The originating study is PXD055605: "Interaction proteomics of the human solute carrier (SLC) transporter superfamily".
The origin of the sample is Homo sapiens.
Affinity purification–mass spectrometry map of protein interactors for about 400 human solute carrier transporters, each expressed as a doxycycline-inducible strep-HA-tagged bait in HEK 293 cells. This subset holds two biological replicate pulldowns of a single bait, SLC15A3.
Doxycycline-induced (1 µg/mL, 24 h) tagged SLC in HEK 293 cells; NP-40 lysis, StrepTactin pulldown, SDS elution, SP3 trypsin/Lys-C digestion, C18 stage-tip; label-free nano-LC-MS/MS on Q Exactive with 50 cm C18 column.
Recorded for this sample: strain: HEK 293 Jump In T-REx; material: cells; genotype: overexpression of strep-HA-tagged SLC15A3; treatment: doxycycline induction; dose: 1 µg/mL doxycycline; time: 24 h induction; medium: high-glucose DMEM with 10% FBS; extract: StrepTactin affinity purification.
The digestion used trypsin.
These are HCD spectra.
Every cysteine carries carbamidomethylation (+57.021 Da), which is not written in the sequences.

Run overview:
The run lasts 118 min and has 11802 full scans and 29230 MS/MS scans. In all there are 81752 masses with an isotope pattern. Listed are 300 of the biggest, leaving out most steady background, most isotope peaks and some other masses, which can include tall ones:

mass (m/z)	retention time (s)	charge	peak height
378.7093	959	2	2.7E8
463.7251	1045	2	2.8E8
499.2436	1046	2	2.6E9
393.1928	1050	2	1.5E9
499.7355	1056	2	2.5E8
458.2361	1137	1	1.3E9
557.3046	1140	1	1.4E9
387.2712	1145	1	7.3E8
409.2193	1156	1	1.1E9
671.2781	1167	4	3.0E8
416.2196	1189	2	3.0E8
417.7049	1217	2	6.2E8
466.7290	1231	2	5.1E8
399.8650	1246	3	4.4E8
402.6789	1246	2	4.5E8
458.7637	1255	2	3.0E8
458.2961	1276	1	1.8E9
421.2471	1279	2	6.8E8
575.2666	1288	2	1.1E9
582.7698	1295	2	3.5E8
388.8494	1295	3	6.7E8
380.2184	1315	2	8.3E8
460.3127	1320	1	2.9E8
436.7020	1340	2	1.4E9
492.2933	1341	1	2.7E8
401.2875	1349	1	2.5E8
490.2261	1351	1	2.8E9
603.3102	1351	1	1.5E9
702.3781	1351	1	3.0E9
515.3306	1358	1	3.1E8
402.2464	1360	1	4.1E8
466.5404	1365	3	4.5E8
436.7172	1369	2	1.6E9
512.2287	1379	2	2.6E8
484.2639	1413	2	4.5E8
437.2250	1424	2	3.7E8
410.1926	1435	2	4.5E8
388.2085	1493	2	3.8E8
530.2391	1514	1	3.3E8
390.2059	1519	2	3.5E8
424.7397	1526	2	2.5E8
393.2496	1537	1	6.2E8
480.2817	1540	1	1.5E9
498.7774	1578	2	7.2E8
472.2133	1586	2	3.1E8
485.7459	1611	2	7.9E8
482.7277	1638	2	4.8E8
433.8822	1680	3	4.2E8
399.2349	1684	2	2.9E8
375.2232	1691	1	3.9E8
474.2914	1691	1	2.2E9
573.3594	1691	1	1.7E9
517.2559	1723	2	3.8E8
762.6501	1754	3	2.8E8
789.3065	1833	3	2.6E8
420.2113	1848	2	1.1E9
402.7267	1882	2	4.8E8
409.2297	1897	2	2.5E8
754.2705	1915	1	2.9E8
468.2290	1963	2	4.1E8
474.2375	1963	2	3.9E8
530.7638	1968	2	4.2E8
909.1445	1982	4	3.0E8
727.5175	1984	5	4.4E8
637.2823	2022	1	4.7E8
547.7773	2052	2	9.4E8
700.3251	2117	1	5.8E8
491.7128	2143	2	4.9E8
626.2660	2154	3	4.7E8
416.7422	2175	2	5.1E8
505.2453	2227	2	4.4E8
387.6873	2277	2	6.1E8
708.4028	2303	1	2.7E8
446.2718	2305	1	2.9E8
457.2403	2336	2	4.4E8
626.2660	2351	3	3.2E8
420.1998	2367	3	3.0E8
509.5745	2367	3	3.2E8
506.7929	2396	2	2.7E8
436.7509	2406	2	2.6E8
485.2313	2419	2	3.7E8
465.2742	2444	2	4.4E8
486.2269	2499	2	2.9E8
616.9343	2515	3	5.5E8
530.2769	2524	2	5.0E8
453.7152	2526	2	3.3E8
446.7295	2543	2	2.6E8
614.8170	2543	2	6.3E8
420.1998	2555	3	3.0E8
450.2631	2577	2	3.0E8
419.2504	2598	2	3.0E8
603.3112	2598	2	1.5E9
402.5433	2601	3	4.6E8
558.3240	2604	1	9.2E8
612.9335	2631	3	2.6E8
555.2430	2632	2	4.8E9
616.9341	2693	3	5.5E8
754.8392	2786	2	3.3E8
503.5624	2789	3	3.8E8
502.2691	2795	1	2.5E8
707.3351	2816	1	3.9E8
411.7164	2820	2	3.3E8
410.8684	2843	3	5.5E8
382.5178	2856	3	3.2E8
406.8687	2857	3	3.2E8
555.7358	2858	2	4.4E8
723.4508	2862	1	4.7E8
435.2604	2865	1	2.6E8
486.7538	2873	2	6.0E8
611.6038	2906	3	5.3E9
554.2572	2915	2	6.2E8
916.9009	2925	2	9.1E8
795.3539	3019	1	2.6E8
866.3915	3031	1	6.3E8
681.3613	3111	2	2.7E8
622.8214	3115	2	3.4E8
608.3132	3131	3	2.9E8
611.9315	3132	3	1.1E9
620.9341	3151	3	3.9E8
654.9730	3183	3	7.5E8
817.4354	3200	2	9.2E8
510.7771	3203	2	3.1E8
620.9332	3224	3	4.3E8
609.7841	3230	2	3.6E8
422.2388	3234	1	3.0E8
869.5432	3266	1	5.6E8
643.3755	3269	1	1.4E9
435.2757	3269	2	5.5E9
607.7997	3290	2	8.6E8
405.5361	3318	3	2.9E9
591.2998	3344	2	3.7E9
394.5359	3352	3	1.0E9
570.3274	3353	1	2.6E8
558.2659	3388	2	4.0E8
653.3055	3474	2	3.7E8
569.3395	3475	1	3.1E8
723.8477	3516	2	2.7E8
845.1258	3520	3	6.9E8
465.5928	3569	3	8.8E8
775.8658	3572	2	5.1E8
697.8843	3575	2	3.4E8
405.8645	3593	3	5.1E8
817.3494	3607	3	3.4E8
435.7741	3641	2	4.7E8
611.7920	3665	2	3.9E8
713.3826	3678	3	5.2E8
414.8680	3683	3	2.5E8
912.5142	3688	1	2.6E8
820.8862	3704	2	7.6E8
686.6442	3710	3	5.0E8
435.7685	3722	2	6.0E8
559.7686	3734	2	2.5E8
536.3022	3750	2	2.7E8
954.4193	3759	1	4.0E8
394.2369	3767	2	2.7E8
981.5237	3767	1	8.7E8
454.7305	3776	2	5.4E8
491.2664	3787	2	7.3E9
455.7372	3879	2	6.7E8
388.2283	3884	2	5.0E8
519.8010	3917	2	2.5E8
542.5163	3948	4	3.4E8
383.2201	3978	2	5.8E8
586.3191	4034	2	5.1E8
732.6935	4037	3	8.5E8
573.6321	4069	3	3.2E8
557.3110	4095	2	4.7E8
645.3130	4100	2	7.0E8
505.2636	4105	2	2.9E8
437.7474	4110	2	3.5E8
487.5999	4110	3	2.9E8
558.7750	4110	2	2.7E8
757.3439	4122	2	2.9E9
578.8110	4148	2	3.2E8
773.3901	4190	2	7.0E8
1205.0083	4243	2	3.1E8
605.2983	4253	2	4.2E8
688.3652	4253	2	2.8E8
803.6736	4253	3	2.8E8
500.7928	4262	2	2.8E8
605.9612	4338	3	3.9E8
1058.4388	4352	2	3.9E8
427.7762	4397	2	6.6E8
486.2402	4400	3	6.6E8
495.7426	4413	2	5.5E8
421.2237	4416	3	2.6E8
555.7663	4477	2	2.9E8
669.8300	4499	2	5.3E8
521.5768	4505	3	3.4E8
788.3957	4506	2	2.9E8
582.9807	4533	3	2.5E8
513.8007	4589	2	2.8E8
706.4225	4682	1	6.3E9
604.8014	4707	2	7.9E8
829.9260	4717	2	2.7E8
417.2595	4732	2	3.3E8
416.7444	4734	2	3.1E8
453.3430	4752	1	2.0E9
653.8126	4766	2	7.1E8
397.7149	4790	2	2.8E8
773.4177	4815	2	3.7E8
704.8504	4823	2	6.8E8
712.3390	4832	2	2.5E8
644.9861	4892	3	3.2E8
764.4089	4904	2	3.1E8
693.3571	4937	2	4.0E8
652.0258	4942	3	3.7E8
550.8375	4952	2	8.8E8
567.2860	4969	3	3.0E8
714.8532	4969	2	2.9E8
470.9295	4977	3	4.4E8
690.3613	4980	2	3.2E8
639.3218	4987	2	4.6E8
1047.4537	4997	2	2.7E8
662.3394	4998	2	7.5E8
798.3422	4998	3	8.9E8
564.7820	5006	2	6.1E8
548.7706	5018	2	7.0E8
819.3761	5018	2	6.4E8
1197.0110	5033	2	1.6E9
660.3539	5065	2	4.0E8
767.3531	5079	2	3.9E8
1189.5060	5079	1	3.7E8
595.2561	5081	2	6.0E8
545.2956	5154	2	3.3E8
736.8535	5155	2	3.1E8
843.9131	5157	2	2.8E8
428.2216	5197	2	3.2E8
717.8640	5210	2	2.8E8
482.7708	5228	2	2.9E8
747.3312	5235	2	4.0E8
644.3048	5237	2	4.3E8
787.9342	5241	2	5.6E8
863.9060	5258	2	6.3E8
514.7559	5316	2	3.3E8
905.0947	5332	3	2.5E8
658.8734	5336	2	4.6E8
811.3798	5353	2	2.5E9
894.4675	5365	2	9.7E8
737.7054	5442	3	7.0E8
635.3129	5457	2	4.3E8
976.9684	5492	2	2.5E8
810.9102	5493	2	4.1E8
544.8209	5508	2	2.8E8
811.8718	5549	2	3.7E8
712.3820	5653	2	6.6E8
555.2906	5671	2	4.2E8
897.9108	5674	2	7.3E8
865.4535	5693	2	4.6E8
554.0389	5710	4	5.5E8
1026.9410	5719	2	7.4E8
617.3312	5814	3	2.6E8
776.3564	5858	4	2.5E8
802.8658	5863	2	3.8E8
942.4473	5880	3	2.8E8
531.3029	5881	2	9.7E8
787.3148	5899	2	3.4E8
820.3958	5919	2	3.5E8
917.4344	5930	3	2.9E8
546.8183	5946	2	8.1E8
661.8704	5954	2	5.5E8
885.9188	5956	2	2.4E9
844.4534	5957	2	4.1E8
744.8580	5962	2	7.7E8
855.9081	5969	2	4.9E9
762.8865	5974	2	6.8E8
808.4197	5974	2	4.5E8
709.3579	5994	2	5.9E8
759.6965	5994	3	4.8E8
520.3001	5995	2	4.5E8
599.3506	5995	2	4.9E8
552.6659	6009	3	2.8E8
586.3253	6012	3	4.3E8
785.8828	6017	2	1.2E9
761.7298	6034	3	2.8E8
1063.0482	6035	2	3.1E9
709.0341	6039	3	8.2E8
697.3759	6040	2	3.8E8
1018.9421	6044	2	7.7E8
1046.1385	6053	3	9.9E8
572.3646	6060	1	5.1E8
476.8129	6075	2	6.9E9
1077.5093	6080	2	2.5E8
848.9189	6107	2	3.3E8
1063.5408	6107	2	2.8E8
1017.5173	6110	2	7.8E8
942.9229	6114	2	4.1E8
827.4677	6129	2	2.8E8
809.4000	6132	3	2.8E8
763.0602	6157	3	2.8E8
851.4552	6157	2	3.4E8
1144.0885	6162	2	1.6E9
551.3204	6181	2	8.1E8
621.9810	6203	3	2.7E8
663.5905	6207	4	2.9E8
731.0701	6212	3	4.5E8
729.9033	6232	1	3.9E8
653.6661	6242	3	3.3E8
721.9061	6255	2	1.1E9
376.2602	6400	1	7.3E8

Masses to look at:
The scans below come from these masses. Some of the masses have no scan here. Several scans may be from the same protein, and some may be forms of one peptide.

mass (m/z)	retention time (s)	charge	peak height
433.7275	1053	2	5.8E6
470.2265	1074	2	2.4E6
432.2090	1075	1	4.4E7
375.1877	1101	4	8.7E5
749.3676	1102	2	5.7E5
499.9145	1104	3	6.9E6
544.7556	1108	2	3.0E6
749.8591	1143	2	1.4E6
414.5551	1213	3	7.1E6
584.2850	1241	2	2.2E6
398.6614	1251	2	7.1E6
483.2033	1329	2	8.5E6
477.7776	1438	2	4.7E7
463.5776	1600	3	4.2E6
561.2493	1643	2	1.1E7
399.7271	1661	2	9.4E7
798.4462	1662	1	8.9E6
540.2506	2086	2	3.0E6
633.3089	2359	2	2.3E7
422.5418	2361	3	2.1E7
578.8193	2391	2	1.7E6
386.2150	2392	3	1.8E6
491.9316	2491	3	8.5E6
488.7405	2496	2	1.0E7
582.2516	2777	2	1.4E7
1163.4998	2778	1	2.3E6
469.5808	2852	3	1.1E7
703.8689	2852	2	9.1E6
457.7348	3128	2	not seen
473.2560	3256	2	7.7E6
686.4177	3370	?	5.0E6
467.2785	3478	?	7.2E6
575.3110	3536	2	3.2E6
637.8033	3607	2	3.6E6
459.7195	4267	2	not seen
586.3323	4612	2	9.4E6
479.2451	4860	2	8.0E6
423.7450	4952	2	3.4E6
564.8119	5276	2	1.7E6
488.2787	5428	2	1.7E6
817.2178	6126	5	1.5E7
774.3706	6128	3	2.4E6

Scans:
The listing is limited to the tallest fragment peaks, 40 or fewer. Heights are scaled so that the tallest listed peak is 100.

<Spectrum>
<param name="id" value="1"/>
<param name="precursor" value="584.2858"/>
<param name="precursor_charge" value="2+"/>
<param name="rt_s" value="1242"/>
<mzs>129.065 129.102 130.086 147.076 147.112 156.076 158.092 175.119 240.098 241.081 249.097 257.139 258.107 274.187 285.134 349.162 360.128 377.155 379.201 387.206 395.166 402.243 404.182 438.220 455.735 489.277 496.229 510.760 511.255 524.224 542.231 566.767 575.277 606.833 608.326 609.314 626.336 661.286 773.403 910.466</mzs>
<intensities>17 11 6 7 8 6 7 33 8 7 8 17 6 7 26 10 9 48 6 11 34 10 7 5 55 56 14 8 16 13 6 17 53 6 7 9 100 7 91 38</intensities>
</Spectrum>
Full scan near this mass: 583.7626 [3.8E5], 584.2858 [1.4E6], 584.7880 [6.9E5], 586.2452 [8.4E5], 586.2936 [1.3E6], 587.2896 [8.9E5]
ID: EQHFHSQVR
How sure: 99%
Other candidates: -
Source protein: Limb region 1 protein homolog (LMBR1, Q8WVP7)
Interpreted peaks:
158.092 y1-17
175.119 y1
240.098 b2-18
241.081 b2-17
257.139 int(HF-28)
258.107 b2
274.187 y2
285.134 int(HF)
377.155 b3-18
387.206 y6^2
395.166 b3
402.243 y3
455.735 y7^2
489.277 y4
510.760 y8-18^2
511.255 y8-17^2
524.224 b4-18
542.231 b4
575.277 parent-18^2
608.326 y5-18
609.314 y5-17
626.336 y5
661.286 b5-18
773.403 y6
910.466 y7

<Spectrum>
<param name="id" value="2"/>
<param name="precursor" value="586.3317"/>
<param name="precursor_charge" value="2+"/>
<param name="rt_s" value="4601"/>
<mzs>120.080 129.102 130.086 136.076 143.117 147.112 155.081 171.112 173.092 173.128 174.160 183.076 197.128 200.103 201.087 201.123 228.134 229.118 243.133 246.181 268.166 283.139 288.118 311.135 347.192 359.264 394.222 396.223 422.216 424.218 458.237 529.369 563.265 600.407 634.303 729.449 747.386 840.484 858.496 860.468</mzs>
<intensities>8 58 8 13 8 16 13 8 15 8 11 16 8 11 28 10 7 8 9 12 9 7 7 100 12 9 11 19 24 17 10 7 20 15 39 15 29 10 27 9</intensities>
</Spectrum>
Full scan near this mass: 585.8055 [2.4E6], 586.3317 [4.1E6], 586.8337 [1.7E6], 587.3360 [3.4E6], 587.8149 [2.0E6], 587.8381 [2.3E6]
ID: QLELEEAVLK
How sure: 60%
Other candidates: QGKEIIADGLK (prob. 20%)
Different peptides fit this precursor.
Source protein: Coiled-coil domain-containing protein 183 (CCDC183, Q5T5S1), if the peptide is right
Interpreted peaks (best match):
129.102 y1-18
130.086 y1-17
147.112 y1
359.264 y3

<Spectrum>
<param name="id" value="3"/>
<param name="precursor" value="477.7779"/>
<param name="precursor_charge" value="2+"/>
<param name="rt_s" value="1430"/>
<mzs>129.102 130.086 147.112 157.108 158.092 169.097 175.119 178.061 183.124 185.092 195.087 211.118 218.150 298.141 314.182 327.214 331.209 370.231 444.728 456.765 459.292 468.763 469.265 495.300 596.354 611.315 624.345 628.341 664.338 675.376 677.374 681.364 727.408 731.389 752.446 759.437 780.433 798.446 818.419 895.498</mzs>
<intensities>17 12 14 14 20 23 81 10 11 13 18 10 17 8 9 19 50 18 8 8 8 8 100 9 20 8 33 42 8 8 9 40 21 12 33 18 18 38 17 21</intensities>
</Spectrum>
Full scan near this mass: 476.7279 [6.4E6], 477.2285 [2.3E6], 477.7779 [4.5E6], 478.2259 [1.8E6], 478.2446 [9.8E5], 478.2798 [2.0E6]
ID: RAVPAEGVR
How sure: 99%
Other candidates: -
Source protein: Mannosyl-oligosaccharide glucosidase (MOGS, Q13724)
Interpreted peaks:
157.108 y1-18
158.092 y1-17
169.097 int(PA)
175.119 y1
211.118 b2-17
298.141 int(PAE)
314.182 y3-17
327.214 b3
331.209 y3
469.265 parent-17^2
495.300 b5
596.354 a6
611.315 y6-17
624.345 b6
628.341 y6
664.338 b7-17
681.364 b7
727.408 y7
780.433 b8
798.446 y8

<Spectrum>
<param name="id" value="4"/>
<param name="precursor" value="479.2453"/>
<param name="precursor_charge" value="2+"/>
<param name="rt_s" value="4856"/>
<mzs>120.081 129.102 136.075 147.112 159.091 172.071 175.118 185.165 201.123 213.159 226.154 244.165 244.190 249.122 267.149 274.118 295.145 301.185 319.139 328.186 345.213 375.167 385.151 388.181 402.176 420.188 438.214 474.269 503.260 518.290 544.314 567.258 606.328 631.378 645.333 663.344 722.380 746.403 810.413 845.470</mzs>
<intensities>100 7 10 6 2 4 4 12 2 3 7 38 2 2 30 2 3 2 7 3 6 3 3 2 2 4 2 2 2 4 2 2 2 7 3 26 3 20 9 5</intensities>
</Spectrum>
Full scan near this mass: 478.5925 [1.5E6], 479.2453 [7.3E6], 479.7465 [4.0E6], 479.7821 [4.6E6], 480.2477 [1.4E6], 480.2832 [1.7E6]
ID: FFGNFTPK
How sure: 99%
Other candidates: -
Source protein: Limb region 1 protein homolog (LMBR1, Q8WVP7)
Interpreted peaks:
120.081 imm F
129.102 y1-18
147.112 y1
172.071 int(GN)
226.154 y2-18
244.165 y2
249.122 int(FT)
267.149 a2
295.145 b2
319.139 int(FGN)
328.186 y3-17
345.213 y3
420.188 int(GNFT)
474.269 y4-18
606.328 y5
645.333 y6-18
663.344 y6
810.413 y7
Probable co-eluting peptide: IVDLLTER, charge 2, m/z 479.78; its peaks: y1 175.118, b2 213.159, y4 518.290, y5 631.378, y6 746.403, y7 845.470

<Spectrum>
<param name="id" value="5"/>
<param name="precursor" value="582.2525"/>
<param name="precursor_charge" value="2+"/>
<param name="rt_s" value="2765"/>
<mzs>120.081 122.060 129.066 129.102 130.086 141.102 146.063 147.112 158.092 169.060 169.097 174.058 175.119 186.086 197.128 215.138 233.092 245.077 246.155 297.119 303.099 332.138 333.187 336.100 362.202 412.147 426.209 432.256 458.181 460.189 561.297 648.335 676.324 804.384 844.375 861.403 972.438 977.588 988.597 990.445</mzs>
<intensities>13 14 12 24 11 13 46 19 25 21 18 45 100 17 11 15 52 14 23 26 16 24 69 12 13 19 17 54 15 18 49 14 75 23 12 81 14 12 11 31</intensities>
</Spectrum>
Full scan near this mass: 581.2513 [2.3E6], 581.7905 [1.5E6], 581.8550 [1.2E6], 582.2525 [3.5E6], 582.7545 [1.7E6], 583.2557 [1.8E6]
ID: (ac)-MEGQDEVSAR
How sure: 99%
Other candidates: -
Source protein: Limb region 1 protein homolog (LMBR1, Q8WVP7)
Interpreted peaks:
146.063 a1
158.092 y1-17
174.058 b1
175.119 y1
186.086 int(GQ)
245.077 int(DE)
246.155 y2
303.099 b2
333.187 y3
432.256 y4
561.297 y5
676.324 y6
804.384 y7
844.375 y8-17
861.403 y8
972.438 y9-18
990.445 y9

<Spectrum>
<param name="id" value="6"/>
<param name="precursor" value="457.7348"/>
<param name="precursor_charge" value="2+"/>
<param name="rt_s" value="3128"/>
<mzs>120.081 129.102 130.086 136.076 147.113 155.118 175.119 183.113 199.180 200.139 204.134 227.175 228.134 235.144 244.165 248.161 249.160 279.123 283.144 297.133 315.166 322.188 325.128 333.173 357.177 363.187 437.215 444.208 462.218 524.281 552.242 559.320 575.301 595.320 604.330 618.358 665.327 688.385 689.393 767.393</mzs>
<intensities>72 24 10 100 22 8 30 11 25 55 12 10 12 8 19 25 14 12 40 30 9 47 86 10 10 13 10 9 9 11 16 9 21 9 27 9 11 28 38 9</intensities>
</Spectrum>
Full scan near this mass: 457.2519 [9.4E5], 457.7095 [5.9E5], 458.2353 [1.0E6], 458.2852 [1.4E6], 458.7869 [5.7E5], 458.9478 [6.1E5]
ID: FYLQDTK
How sure: 99%
Other candidates: -
Source protein: Sarcolemmal membrane-associated protein (SLMAP, Q14BN4)
Interpreted peaks:
120.081 imm F
129.102 y1-18
130.086 y1-17
136.076 imm Y
147.113 y1
248.161 y2
283.144 a2
357.177 int(LQD)
363.187 y3
604.330 y5
767.393 y6

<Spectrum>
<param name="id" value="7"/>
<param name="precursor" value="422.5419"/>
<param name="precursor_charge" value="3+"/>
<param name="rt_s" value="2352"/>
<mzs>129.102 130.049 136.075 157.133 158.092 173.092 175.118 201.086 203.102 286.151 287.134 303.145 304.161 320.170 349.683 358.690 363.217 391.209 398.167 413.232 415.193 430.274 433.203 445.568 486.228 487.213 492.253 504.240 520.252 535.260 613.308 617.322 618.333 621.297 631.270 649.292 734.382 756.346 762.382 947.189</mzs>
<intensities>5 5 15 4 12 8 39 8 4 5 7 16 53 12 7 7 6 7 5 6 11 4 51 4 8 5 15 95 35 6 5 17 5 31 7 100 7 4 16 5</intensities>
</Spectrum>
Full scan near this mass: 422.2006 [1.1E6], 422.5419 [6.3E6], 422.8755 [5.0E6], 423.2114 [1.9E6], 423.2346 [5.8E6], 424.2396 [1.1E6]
ID: Q(deam)REASFIEER
How sure: 85%
Other candidates: QR(cit)EASFIEER (prob. 10%)
The peaks do not settle the modification site.
Source protein: Coiled-coil domain-containing protein 183 (CCDC183, Q5T5S1)
Interpreted peaks (best match):
158.092 y1-17
175.118 y1
286.151 b2
287.134 b5^2
304.161 y2
398.167 b3-17
415.193 b3
433.203 y3
486.228 b4
762.382 y6-18

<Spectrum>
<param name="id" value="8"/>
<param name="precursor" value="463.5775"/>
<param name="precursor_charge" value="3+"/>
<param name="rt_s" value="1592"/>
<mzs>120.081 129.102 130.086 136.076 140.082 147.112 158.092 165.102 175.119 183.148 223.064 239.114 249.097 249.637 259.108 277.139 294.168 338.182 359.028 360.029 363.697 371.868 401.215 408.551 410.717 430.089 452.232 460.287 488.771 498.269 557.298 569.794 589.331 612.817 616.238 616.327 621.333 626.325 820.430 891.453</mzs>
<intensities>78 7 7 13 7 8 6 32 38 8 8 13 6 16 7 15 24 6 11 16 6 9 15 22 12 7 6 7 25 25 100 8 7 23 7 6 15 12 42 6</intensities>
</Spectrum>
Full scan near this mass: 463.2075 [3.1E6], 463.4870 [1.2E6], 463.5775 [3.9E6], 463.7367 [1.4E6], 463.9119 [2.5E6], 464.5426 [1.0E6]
ID: FQHRPPGAPPER
How sure: 99%
Other candidates: -
Source protein: Mannosyl-oligosaccharide glucosidase (MOGS, Q13724)
Interpreted peaks:
120.081 imm F
158.092 y1-17
175.119 y1
249.637 y4^2
259.108 b2-17
294.168 int(HR)
371.868 y10^3
401.215 y3
410.717 b7^2
488.771 y9^2
498.269 y4
557.298 y10^2
612.817 y11-17^2
621.333 y11^2
626.325 y6
820.430 b7
891.453 b8

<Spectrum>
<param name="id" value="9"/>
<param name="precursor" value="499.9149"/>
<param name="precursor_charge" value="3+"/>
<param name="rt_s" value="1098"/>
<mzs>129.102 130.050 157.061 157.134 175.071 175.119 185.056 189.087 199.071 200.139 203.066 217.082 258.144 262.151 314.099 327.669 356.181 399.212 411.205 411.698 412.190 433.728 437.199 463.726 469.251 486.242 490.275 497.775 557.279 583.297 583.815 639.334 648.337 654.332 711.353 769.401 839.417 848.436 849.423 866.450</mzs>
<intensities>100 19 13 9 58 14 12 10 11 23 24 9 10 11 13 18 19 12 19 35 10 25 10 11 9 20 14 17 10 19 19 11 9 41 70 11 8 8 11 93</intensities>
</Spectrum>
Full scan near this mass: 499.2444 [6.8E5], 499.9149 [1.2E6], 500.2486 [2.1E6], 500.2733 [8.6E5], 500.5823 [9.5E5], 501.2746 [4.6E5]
ID: DSETAKPSVNGHQK
How sure: 99%
Other candidates: -
Source protein: Limb region 1 protein homolog (LMBR1, Q8WVP7)
Interpreted peaks:
129.102 y1-18
175.071 a2
185.056 b2-18
189.087 int(SE-28)
199.071 int(SE-18)
200.139 int(AK)
203.066 b2
217.082 int(SE)
258.144 y2-17
314.099 b3-18
433.728 y8^2
469.251 y4
497.775 y9^2
583.297 y5
583.815 y11^2
639.334 y12-18^2
648.337 y12^2
769.401 y7
848.436 y8-18
849.423 y8-17
866.450 y8
Probable co-eluting peptide: ASQGPASHSR, charge 2, m/z 499.24; its peaks: y1 175.119, y2 262.151, y3 399.212, y4 486.242, y5 557.279, y6 654.332, y7 711.353, y8 839.417

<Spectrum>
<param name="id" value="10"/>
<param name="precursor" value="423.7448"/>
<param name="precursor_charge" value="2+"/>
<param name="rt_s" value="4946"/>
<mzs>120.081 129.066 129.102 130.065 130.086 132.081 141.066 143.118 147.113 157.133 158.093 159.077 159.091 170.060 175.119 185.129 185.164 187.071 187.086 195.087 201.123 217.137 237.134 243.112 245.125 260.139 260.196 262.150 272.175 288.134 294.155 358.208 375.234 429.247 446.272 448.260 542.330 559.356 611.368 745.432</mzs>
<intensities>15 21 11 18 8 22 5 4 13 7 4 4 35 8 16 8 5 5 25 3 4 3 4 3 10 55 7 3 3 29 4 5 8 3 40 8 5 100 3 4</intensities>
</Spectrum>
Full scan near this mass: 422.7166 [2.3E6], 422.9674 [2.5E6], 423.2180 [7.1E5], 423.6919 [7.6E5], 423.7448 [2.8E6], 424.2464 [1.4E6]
ID: TWLALSR
How sure: 99%
Other candidates: -
Source protein: Sodium/potassium-transporting ATPase subunit alpha-1 (ATP1A1, P05023)
Interpreted peaks:
157.133 int(LA-28)
158.093 y1-17
159.091 imm W
175.119 y1
185.129 int(LA)
201.123 int(LS)
245.125 y2-17
260.139 a2
262.150 y2
288.134 b2
358.208 y3-17
375.234 y3
429.247 y4-17
446.272 y4
542.330 y5-17
559.356 y5
745.432 y6

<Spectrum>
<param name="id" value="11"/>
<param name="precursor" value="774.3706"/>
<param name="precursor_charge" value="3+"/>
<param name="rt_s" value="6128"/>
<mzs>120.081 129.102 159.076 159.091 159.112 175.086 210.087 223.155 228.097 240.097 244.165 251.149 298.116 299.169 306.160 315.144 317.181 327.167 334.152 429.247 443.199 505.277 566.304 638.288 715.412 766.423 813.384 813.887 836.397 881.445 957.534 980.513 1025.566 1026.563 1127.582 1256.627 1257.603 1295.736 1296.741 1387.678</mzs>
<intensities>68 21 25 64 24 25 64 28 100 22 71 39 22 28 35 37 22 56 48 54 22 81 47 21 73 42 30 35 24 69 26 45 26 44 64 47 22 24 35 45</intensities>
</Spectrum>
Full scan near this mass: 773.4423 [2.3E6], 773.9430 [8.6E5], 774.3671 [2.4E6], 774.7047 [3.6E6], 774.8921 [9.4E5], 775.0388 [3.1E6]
ID: ASSVFWQQMEFVDSLHGQPK
How sure: 99%
Other candidates: -
Source protein: Metalloendopeptidase OMA1, mitochondrial (OMA1, Q96E52)
Interpreted peaks:
120.081 imm F
129.102 y1-18
159.076 b2
159.091 imm W
223.155 int(LH-28)
228.097 b3-18
244.165 y2
251.149 int(LH)
306.160 int(FW-28)
315.144 int(WQ)
327.167 b4-18
334.152 int(FW)
429.247 y4
566.304 y5
766.423 y7
813.384 y14-18^2
813.887 y14-17^2
881.445 y8
980.513 y9
1127.582 y10
1256.627 y11
1387.678 y12

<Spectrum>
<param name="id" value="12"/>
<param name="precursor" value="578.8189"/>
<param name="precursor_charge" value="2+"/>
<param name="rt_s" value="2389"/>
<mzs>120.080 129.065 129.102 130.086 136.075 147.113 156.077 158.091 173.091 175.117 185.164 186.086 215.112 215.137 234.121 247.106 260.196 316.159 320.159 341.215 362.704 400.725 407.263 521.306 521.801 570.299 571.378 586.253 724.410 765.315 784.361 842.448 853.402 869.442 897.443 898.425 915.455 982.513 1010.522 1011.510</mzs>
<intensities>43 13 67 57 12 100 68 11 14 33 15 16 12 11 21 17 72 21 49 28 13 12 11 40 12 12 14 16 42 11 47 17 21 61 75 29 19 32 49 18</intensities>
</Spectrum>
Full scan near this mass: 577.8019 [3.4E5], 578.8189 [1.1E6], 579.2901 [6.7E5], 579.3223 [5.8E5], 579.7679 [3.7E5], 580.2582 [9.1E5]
ID: DGQERPTILK
How sure: 99%
Other candidates: -
Source protein: Organic cation/carnitine transporter 2 (SLC22A5, O76082)
Interpreted peaks:
129.102 y1-18
130.086 y1-17
147.113 y1
260.196 y2
521.306 y9^2
570.299 parent-17^2
571.378 y5
586.253 b5
784.361 b7
869.442 a8
897.443 b8
1010.522 b9

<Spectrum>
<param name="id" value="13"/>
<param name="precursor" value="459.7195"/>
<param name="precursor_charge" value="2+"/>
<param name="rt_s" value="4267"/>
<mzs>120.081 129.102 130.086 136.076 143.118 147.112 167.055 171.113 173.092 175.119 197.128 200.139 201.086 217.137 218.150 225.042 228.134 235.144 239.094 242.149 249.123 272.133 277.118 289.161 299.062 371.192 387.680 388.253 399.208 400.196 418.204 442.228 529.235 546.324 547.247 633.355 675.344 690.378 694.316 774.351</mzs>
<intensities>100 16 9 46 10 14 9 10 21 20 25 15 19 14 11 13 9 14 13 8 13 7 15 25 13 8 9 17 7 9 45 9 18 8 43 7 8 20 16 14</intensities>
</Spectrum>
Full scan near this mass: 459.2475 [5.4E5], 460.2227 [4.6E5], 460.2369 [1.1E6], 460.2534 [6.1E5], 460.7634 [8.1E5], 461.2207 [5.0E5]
ID: (pyro)-QIFEENR
How sure: 99%
Other candidates: -
Source protein: Transmembrane protein 208 (TMEM208, Q9BTX3)
Interpreted peaks:
120.081 imm F
175.119 y1
197.128 a2
249.123 int(FE-28)
272.133 y2-17
277.118 int(FE)
289.161 y2
400.196 y3-18
418.204 y3
529.235 y4-18
547.247 y4
694.316 y5

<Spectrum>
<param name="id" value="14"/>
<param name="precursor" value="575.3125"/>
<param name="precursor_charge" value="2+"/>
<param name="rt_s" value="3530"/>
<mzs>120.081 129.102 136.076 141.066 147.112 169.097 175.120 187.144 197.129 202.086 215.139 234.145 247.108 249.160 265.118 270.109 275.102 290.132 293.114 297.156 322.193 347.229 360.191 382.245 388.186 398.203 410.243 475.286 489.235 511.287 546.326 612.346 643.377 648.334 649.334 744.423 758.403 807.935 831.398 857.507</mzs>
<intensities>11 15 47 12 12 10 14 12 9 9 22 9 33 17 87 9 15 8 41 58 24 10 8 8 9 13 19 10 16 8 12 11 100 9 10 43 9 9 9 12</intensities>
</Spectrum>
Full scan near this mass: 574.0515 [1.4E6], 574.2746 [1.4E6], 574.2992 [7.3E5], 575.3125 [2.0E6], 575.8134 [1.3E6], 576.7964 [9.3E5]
ID: EYITPAQISK
How sure: 99%
Other candidates: -
Source protein: E3 UFM1-protein ligase 1 (UFL1, O94874)
Interpreted peaks:
129.102 y1-18
136.076 imm Y
147.112 y1
169.097 int(PA)
187.144 int(IT-28)
197.129 int(IT-18)
215.139 int(IT)
234.145 y2
265.118 a2
275.102 b2-18
293.114 b2
297.156 int(PAQ)
322.193 y6^2
347.229 y3
388.186 b3-18
398.203 int(TPAQ)
410.243 int(PAQI)
475.286 y4
489.235 b4-18
546.326 y5
643.377 y6
744.423 y7
857.507 y8

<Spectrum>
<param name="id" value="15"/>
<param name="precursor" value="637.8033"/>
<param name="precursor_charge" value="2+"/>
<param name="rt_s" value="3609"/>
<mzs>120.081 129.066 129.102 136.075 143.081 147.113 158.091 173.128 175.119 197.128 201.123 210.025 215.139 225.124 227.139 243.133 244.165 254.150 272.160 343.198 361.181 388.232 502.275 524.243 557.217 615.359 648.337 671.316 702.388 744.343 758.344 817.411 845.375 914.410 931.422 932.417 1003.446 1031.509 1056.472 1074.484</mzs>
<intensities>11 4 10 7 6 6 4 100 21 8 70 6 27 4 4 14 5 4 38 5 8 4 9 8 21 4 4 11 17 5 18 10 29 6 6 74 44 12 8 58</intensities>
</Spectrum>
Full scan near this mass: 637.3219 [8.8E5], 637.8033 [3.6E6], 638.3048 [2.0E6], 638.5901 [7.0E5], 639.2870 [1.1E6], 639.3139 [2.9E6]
ID: SLAASSSFYGQ(deam)R
How sure: 98%
Other candidates: -
Source protein: Mannosyl-oligosaccharide glucosidase (MOGS, Q13724)
Interpreted peaks:
120.081 imm F
136.075 imm Y
143.081 int(AA)
158.091 y1-17
173.128 a2
175.119 y1
201.123 b2
244.165 a3
254.150 b3-18
272.160 b3
343.198 b4
361.181 y3
524.243 y4
671.316 y5
758.344 y6
845.375 y7
932.417 y8
1003.446 y9
1056.472 y10-18
1074.484 y10

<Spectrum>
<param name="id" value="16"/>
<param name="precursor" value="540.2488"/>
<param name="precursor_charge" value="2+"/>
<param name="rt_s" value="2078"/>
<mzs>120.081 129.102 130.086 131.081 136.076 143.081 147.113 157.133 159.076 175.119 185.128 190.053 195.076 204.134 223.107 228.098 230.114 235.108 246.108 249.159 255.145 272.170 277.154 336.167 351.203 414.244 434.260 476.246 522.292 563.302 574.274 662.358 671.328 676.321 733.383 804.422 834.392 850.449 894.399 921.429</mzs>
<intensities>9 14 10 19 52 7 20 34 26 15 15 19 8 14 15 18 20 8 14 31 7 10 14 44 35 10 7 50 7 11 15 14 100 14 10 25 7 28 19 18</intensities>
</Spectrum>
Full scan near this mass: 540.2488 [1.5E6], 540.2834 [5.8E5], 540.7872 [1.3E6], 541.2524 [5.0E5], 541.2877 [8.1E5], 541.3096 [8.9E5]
ID: SASYPCAAPR
How sure: 99%
Other candidates: -
Source protein: Autophagy-related protein 9A (ATG9A, Q7Z3C6)
Interpreted peaks:
131.081 a2
136.076 imm Y
143.081 int(AA)
159.076 b2
175.119 y1
228.098 b3-18
246.108 b3
255.145 y2-17
272.170 y2
336.167 y6^2
414.244 y4
574.274 y5
671.328 y6
834.392 y7
921.429 y8

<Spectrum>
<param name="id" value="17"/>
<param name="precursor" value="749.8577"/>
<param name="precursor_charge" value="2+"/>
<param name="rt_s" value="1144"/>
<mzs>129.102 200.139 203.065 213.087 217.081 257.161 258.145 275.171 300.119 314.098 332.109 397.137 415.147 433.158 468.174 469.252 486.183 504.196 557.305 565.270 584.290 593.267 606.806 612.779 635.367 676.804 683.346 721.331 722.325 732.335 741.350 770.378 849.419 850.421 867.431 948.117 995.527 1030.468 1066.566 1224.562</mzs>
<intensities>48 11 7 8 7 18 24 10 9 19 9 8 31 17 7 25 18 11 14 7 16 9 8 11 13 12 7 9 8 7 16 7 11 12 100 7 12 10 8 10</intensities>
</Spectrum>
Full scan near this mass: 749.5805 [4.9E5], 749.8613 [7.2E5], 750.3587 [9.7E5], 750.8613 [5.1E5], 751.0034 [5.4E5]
Compared with scan 9, this peptide measures about 0.98 Da heavier. Recurring here: that scan's b2 and y4. Shifted by that mass: scan 9's y7 to 770.378, y8 to 867.431.
ID: DSETAKPSVN(deam)GHQK
How sure: 98%
Other candidates: -
Source protein: Limb region 1 protein homolog (LMBR1, Q8WVP7)
Interpreted peaks:
129.102 y1-18
200.139 int(AK)
203.065 b2
217.081 int(SE)
257.161 y2-18
258.145 y2-17
275.171 y2
314.098 b3-18
332.109 b3
415.147 b4-18
433.158 b4
469.252 y4
486.183 b5-18
504.196 b5
593.267 int(PSVN(deam)GH)
612.779 b12^2
676.804 b13^2
683.346 y6
741.350 parent-17^2
770.378 y7
849.419 y8-18
867.431 y8
995.527 y9
1030.468 b10
1066.566 y10

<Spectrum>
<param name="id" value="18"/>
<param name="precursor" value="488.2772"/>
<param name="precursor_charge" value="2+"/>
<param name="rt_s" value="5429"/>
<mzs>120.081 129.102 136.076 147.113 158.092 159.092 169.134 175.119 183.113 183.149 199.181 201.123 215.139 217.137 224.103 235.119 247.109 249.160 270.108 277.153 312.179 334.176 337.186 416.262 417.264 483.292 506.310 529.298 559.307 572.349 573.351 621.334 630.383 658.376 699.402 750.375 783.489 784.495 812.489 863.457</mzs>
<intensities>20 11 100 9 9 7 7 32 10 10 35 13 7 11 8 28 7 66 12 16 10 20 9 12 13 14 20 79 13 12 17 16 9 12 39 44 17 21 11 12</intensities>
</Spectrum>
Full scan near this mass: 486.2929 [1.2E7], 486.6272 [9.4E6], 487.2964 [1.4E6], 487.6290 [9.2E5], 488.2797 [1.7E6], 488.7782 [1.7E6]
ID: YLGLPGS(fo)LK
How sure: 85%
Other candidates: -
Source protein: Mannosyl-oligosaccharide glucosidase (MOGS, Q13724)
Interpreted peaks:
129.102 y1-18
136.076 imm Y
147.113 y1
249.160 a2
270.108 int(PGS(fo))
277.153 b2
334.176 b3
529.298 y5
699.402 y7
812.489 y8

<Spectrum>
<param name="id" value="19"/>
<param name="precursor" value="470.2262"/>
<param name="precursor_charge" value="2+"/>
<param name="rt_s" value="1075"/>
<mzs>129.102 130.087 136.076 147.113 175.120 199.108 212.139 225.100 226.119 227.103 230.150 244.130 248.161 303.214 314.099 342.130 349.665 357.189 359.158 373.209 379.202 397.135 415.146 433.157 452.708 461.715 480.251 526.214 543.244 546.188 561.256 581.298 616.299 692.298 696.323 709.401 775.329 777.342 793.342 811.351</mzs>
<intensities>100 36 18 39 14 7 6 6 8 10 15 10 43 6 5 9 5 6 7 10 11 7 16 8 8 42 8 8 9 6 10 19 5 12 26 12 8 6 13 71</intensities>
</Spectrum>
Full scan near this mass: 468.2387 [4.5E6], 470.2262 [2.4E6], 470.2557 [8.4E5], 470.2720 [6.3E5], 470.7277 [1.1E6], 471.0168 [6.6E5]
ID: KDDTTMTK
How sure: 99%
Other candidates: -
Source protein: Limb region 1 protein homolog (LMBR1, Q8WVP7)
Interpreted peaks:
129.102 y1-18
130.087 y1-17
147.113 y1
226.119 b2-18
227.103 b2-17
230.150 y2-18
244.130 b2
248.161 y2
342.130 b3-17
359.158 b3
379.202 y3
433.157 int(DDTT)
461.715 parent-17^2
480.251 y4
543.244 b5-18
561.256 b5
581.298 y5
692.298 b6
696.323 y6
775.329 b7-18
793.342 b7
811.351 y7

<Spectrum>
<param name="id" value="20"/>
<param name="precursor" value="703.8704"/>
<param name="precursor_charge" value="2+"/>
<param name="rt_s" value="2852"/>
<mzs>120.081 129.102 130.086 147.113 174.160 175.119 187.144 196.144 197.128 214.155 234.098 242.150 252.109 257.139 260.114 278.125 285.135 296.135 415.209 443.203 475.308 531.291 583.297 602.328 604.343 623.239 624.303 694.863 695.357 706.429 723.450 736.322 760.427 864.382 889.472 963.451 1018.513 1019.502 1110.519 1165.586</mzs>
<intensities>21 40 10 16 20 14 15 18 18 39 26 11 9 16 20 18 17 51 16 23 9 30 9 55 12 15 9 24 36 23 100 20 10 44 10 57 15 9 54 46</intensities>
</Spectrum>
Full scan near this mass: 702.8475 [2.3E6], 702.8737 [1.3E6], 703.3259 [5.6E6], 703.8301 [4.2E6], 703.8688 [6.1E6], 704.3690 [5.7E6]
ID: QIFEENRETLK
How sure: 99%
Other candidates: -
Source protein: Transmembrane protein 208 (TMEM208, Q9BTX3)
Interpreted peaks:
120.081 imm F
129.102 y1-18
130.086 y1-17
147.113 y1
214.155 a2
242.150 b2
583.297 y9^2
694.863 parent-18^2
695.357 parent-17^2
760.427 y6
889.472 y7
1018.513 y8
1165.586 y9
Probable co-eluting peptide: GTHFVQLCCQR, charge 2, m/z 703.33; its peaks: y1 175.119, b3 296.135, b4 443.203, y4 623.239, y5 736.322, y6 864.382, y7 963.451, y8 1110.519

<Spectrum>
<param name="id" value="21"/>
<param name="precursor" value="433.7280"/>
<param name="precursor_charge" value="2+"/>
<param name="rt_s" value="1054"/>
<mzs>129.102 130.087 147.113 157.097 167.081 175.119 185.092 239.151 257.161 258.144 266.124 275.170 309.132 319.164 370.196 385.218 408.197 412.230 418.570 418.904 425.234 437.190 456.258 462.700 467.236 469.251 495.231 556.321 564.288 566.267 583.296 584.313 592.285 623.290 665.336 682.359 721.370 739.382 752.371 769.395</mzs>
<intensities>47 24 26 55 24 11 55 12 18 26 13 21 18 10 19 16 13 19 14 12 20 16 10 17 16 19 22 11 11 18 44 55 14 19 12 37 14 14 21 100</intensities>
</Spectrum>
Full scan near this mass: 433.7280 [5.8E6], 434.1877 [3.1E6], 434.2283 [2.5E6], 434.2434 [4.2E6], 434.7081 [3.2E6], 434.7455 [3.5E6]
Against scan 9, this peptide measures about 631.28 Da lighter. Shared peaks include scan 9's y4, y5 and y7.
ID: PSVNGHQK
How sure: 99%
Other candidates: -
Source protein: Limb region 1 protein homolog (LMBR1, Q8WVP7)
Interpreted peaks:
129.102 y1-18
130.087 y1-17
147.113 y1
157.097 a2
167.081 b2-18
185.092 b2
257.161 y2-18
258.144 y2-17
266.124 int(HQ)
275.170 y2
309.132 int(NGH)
408.197 int(VNGH)
412.230 y3
437.190 int(NGHQ)
469.251 y4
564.288 a6
566.267 y5-17
583.296 y5
592.285 b6
665.336 y6-17
682.359 y6
752.371 y7-17
769.395 y7

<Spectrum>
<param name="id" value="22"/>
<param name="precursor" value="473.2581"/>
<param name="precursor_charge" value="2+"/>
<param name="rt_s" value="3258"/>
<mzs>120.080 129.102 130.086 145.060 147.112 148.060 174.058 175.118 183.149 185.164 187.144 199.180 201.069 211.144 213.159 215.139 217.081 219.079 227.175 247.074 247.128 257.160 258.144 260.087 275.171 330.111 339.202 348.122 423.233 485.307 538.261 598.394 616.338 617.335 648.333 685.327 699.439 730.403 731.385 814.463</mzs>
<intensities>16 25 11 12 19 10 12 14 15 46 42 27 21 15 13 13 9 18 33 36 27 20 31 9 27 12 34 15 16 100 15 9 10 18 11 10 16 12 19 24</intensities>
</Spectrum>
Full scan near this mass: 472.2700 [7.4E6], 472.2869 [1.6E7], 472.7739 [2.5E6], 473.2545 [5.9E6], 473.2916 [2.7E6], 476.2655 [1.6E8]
ID: MDTLPIQK
How sure: 99%
Other candidates: -
Source protein: Metalloendopeptidase OMA1, mitochondrial (OMA1, Q96E52)
Interpreted peaks:
129.102 y1-18
130.086 y1-17
147.112 y1
219.079 a2
247.074 b2
257.160 y2-18
258.144 y2-17
275.171 y2
330.111 b3-18
339.202 int(PIQ)
348.122 b3
485.307 y4
598.394 y5
699.439 y6
814.463 y7

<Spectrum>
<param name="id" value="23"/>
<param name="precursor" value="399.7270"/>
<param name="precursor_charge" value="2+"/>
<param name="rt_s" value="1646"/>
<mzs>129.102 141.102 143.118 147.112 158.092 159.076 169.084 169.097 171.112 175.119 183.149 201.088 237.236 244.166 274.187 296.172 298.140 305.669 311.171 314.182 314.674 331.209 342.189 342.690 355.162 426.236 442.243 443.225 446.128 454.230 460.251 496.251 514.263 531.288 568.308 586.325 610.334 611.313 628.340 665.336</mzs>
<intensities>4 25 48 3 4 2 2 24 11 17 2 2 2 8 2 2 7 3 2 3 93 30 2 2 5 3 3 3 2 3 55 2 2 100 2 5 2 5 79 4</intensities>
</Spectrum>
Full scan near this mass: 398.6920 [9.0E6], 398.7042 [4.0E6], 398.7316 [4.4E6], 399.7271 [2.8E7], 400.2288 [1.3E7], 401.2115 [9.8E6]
Compared with scan 3, the neutral mass is about 156.10 Da lighter. Recurring here: scan 3's y1, y3 and y6. Shifted by that mass: scan 3's b3 to 171.112 (b2 here).
ID: AVPAEGVR
How sure: 99%
Other candidates: -
Source protein: Mannosyl-oligosaccharide glucosidase (MOGS, Q13724)
Interpreted peaks:
141.102 int(PA-28)
143.118 a2
158.092 y1-17
169.097 int(PA)
171.112 b2
175.119 y1
201.088 int(AE)
274.187 y2
298.140 int(PAE)
305.669 y6-18^2
314.182 y3-17
314.674 y6^2
331.209 y3
355.162 int(PAEG)
442.243 y4-18
443.225 y4-17
454.230 int(PAEGV)
460.251 y4
514.263 y5-17
531.288 y5
610.334 y6-18
611.313 y6-17
628.340 y6

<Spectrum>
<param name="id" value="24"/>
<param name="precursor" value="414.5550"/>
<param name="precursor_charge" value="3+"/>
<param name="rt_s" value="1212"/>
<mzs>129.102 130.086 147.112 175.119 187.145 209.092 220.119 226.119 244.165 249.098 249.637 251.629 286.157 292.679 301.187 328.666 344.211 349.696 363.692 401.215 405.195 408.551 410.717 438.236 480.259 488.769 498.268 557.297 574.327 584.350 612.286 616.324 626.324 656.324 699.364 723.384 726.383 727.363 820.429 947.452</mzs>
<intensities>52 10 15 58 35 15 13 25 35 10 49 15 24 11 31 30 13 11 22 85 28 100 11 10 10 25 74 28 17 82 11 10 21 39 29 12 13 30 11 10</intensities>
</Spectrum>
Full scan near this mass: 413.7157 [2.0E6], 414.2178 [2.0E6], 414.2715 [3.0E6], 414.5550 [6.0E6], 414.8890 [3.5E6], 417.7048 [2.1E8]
Against scan 8, the neutral mass is about 147.07 Da lighter. The peaks in common include scan 8's y1, y3, y4, y4^2, y6, y9^2 and y10^2.
ID: QHRPPGAPPER
How sure: 99%
Other candidates: -
Source protein: Mannosyl-oligosaccharide glucosidase (MOGS, Q13724)
Interpreted peaks:
175.119 y1
226.119 int(PGA)
249.098 b2-17
249.637 y4^2
251.629 b4-17^2
328.666 b6-17^2
363.692 b7-18^2
401.215 y3
405.195 b3-17
408.551 parent-18^3
410.717 y8^2
480.259 y4-18
488.769 y9^2
498.268 y4
557.297 y10^2
616.324 b5
626.324 y6
656.324 b6-17
723.384 y7
726.383 b7-18
727.363 b7-17
820.429 y8

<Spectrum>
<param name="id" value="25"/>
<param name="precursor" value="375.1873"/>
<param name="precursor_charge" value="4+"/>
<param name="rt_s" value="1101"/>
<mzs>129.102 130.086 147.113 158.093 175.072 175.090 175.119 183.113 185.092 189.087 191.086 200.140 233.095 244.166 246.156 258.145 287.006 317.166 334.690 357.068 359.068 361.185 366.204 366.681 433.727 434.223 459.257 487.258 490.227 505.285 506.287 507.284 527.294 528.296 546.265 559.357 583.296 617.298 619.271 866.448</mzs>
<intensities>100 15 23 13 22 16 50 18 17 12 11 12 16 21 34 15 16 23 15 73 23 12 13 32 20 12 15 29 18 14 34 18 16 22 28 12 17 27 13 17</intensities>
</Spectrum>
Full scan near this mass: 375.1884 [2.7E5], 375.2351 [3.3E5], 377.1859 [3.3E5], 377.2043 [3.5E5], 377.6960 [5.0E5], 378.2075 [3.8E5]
The same neutral mass as scan 9, at another charge and at about the same time. The peaks in common include that scan's y5, y8 and y8^2.
ID: DSETAKPSVNGHQK
How sure: 60%
Other candidates: -
Source protein: Limb region 1 protein homolog (LMBR1, Q8WVP7), if the peptide is right
Interpreted peaks:
129.102 y1-18
130.086 y1-17
147.113 y1
175.072 a2
258.145 y2-17
433.727 y8^2
583.296 y5
866.448 y8

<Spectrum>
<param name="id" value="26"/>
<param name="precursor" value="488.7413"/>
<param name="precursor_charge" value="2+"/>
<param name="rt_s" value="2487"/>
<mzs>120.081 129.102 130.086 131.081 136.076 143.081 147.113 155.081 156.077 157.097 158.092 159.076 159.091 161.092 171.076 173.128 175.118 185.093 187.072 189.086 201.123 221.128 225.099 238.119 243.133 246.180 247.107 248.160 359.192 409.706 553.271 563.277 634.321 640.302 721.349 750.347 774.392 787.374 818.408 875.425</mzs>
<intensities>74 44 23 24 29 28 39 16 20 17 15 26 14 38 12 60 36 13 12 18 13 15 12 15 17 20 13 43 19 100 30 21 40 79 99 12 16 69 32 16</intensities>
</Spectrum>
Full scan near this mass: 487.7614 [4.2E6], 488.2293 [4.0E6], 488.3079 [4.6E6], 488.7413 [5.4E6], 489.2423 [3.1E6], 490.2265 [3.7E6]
ID: TGPSAWETK
How sure: 99%
Other candidates: -
Source protein: Protein-L-isoaspartate O-methyltransferase domain-containing protein 2 (PCMTD2, Q9NV79)
Interpreted peaks:
129.102 y1-18
130.086 y1-17
131.081 a2
147.113 y1
155.081 int(GP)
157.097 int(PS-28)
159.076 b2
159.091 imm W
185.093 int(PS)
238.119 b3-18
248.160 y2
359.192 y3-18
409.706 y7^2
563.277 y4
634.321 y5
721.349 y6
818.408 y7
875.425 y8

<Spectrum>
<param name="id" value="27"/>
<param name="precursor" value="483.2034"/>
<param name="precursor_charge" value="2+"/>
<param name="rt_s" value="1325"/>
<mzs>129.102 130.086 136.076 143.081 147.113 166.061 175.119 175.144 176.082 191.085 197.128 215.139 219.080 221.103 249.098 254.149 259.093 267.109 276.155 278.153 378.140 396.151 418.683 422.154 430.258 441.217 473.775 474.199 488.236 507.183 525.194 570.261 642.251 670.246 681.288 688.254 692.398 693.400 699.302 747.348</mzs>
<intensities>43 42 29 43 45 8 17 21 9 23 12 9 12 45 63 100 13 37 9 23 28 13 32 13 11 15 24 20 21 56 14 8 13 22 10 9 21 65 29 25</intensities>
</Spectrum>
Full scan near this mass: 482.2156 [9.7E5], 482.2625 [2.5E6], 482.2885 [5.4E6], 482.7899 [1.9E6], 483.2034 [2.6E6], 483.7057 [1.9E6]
ID: EHEEYMK
How sure: 99%
Other candidates: -
Source protein: Protein-L-isoaspartate O-methyltransferase domain-containing protein 2 (PCMTD2, Q9NV79)
Interpreted peaks:
129.102 y1-18
130.086 y1-17
136.076 imm Y
147.113 y1
249.098 b2-18
259.093 int(EE)
267.109 b2
278.153 y2
378.140 b3-18
396.151 b3
418.683 y6^2
422.154 int(EEY)
441.217 y3
474.199 parent-18^2
507.183 b4-18
525.194 b4
570.261 y4
670.246 b5-18
681.288 y5-18
688.254 b5
699.302 y5

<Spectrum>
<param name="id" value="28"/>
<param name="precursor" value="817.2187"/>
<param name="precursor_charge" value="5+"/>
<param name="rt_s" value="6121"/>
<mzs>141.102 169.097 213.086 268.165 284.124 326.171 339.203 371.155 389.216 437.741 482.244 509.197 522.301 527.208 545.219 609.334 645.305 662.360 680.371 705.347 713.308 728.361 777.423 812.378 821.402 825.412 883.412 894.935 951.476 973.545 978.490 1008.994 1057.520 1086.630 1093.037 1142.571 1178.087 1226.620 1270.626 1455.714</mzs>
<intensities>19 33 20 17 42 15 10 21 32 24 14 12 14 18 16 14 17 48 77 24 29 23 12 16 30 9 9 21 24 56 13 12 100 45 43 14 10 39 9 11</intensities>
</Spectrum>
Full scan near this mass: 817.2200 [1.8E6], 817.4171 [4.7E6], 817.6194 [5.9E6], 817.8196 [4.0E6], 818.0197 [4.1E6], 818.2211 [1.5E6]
ID: AVTLHSAPPVLPADSSSPAVAPDLFWGTYRPHVYFGMK
How sure: 99%
Other candidates: -
Source protein: Mannosyl-oligosaccharide glucosidase (MOGS, Q13724)
Interpreted peaks:
141.102 int(AP-28)
169.097 int(AP)
213.086 int(PD)
268.165 int(PAV)
284.124 int(PAD)
326.171 int(PDL)
339.203 int(PAVA)
371.155 int(PADS)
389.216 b8^2
437.741 b9^2
482.244 y4
522.301 b5
545.219 int(PADSSS)
609.334 b6
645.305 y5
662.360 b7-18
680.371 b7
705.347 y17^3
728.361 y12^2
777.423 b8
821.402 y13^2
894.935 y14^2
951.476 y15^2
973.545 b10
978.490 y8
1008.994 y16^2
1057.520 y17^2
1086.630 b11
1093.037 y18^2
1142.571 y19^2
1178.087 y20^2
1226.620 y21^2
1455.714 y12

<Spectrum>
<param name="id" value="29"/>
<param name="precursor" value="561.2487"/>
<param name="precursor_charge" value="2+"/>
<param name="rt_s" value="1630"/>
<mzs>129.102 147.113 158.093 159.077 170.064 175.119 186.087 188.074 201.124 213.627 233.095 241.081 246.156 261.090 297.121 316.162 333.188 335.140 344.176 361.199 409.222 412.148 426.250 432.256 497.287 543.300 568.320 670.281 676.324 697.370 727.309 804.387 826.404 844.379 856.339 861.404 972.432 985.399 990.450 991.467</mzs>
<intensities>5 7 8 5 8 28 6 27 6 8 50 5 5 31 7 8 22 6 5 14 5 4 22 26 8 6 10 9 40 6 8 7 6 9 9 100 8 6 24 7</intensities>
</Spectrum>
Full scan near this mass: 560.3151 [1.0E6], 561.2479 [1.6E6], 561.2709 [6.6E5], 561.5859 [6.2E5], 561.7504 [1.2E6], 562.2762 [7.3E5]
Against scan 5, the neutral mass is about 42.01 Da lighter. Shared peaks include scan 5's y1, y2, y3, y4, y6, y7, y8 and y9. Moved by the same mass: that scan's b2 to 261.090.
ID: MEGQDEVSAR
How sure: 99%
Other candidates: -
Source protein: Limb region 1 protein homolog (LMBR1, Q8WVP7)
Interpreted peaks:
158.093 y1-17
159.077 int(SA)
175.119 y1
186.087 int(GQ)
233.095 a2
246.156 y2
261.090 b2
316.162 y3-17
333.188 y3
432.256 y4
676.324 y6
804.387 y7
844.379 y8-17
861.404 y8
972.432 y9-18
990.450 y9

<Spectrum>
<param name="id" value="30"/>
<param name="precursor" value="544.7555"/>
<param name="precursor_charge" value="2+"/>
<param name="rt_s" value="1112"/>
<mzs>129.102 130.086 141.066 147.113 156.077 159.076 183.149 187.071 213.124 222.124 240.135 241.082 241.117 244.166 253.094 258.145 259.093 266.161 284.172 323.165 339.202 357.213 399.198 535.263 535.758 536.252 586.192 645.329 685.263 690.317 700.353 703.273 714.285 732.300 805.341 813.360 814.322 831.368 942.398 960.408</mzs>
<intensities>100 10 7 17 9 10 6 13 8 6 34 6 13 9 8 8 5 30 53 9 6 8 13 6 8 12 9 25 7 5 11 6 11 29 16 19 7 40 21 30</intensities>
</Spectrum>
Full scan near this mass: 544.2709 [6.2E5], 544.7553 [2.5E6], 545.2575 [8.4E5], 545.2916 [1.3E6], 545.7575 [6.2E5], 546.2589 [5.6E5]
ID: KEVSMDDHK
How sure: 75%
Other candidates: KEVAM(ox)DDHK (prob. 10%)
Different peptides fit this precursor.
Source protein: Sodium/potassium-transporting ATPase subunit alpha-1 (ATP1A1, P05023), if the peptide is right
Interpreted peaks (best match):
129.102 y1-18
130.086 y1-17
147.113 y1
240.135 b2-18
241.117 b2-17
253.094 int(DH)
258.145 b2
266.161 y2-18
284.172 y2
339.202 b3-18
357.213 b3
399.198 y3
690.317 b6
714.285 y6-18
732.300 y6
805.341 b7
813.360 y7-18
831.368 y7
942.398 b8
960.408 y8

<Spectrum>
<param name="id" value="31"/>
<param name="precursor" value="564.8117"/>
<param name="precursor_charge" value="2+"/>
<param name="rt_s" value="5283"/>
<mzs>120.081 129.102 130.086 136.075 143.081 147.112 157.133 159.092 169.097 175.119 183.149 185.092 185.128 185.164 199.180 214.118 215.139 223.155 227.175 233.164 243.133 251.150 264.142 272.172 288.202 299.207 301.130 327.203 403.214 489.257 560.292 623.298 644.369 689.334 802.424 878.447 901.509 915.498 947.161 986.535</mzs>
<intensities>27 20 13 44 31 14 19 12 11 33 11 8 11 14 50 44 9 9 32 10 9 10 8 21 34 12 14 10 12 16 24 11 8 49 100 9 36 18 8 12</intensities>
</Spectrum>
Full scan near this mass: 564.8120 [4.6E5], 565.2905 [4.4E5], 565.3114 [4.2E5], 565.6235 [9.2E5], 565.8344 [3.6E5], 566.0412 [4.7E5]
ID: AAAILEAWQR
How sure: 99%
Other candidates: -
Source protein: Protein patched homolog 1 (PTCH1, Q13635)
Interpreted peaks:
143.081 b2
157.133 int(AI-28)
159.092 imm W
175.119 y1
185.128 int(AI)
199.180 int(IL-28)
214.118 b3
215.139 int(LE-28)
227.175 int(IL)
243.133 int(LE)
299.207 a4
327.203 b4
489.257 y3
560.292 y4
689.334 y5
802.424 y6
915.498 y7
986.535 y8

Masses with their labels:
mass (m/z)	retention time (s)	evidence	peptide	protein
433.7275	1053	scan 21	PSVNGHQK	LMBR1
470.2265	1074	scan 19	KDDTTMTK	LMBR1
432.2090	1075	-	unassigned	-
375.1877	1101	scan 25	DSETAKPSVNGHQK (uncertain)	LMBR1, if the peptide is right
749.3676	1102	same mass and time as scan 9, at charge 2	DSETAKPSVNGHQK	LMBR1
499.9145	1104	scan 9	DSETAKPSVNGHQK	LMBR1
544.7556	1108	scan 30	KEVSMDDHK (uncertain)	ATP1A1, if the peptide is right
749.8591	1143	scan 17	DSETAKPSVN(deam)GHQK	LMBR1
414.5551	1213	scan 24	QHRPPGAPPER	MOGS
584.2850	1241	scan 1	EQHFHSQVR	LMBR1
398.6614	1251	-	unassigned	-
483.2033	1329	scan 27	EHEEYMK	PCMTD2
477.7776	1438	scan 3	RAVPAEGVR	MOGS
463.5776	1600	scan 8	FQHRPPGAPPER	MOGS
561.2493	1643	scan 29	MEGQDEVSAR	LMBR1
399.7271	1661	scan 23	AVPAEGVR	MOGS
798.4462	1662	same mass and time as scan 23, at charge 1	AVPAEGVR	MOGS
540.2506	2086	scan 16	SASYPCAAPR	ATG9A
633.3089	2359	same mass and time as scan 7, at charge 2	Q(deam)REASFIEER (site uncertain)	CCDC183
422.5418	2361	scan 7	Q(deam)REASFIEER (site uncertain)	CCDC183
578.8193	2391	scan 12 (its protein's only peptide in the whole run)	DGQERPTILK	SLC22A5 (rests on one peptide)
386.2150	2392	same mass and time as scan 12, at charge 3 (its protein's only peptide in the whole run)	DGQERPTILK	SLC22A5 (rests on one peptide)
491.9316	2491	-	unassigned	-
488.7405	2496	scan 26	TGPSAWETK	PCMTD2
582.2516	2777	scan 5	(ac)-MEGQDEVSAR	LMBR1
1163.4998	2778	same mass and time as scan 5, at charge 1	(ac)-MEGQDEVSAR	LMBR1
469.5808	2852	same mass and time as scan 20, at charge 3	QIFEENRETLK	TMEM208
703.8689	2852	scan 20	QIFEENRETLK	TMEM208
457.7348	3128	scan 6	FYLQDTK	SLMAP
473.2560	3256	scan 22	MDTLPIQK	OMA1
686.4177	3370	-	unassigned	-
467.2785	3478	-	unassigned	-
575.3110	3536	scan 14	EYITPAQISK	UFL1
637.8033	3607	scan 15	SLAASSSFYGQ(deam)R	MOGS
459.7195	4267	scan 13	(pyro)-QIFEENR	TMEM208
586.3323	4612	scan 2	QLELEEAVLK (uncertain)	CCDC183, if the peptide is right
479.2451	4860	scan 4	FFGNFTPK	LMBR1
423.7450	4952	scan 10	TWLALSR	ATP1A1
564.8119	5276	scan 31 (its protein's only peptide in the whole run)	AAAILEAWQR	PTCH1 (rests on one peptide)
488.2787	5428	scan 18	YLGLPGS(fo)LK	MOGS
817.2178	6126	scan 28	AVTLHSAPPVLPADSSSPAVAPDLFWGTYRPHVYFGMK	MOGS
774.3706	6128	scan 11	ASSVFWQQMEFVDSLHGQPK	OMA1

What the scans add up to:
- Scans 1, 4, 5, 9, 17, 19, 21 and 29: 6 peptides of Limb region 1 protein homolog (LMBR1, Q8WVP7). These scans cover residues 1-19, 371-386 and 475-488 of its 490 residues. Scan 25 may belong here too.
- Scans 3, 8, 15, 18, 23, 24 and 28: 7 peptides of Mannosyl-oligosaccharide glucosidase (MOGS, Q13724). These scans cover residues 9-17, 71-108, 285-305 and 730-741 of its 837 residues.
- Scans 11 and 22: 2 peptides of Metalloendopeptidase OMA1, mitochondrial (OMA1, Q96E52). These scans cover residues 412-431 and 501-508 of its 524 residues.
- Scans 13 and 20: 2 peptides of Transmembrane protein 208 (TMEM208, Q9BTX3). These scans cover residues 14-24 of its 173 residues.
- Scans 26 and 27: 2 peptides of Protein-L-isoaspartate O-methyltransferase domain-containing protein 2 (PCMTD2, Q9NV79). These scans cover residues 172-178 and 201-209 of its 361 residues.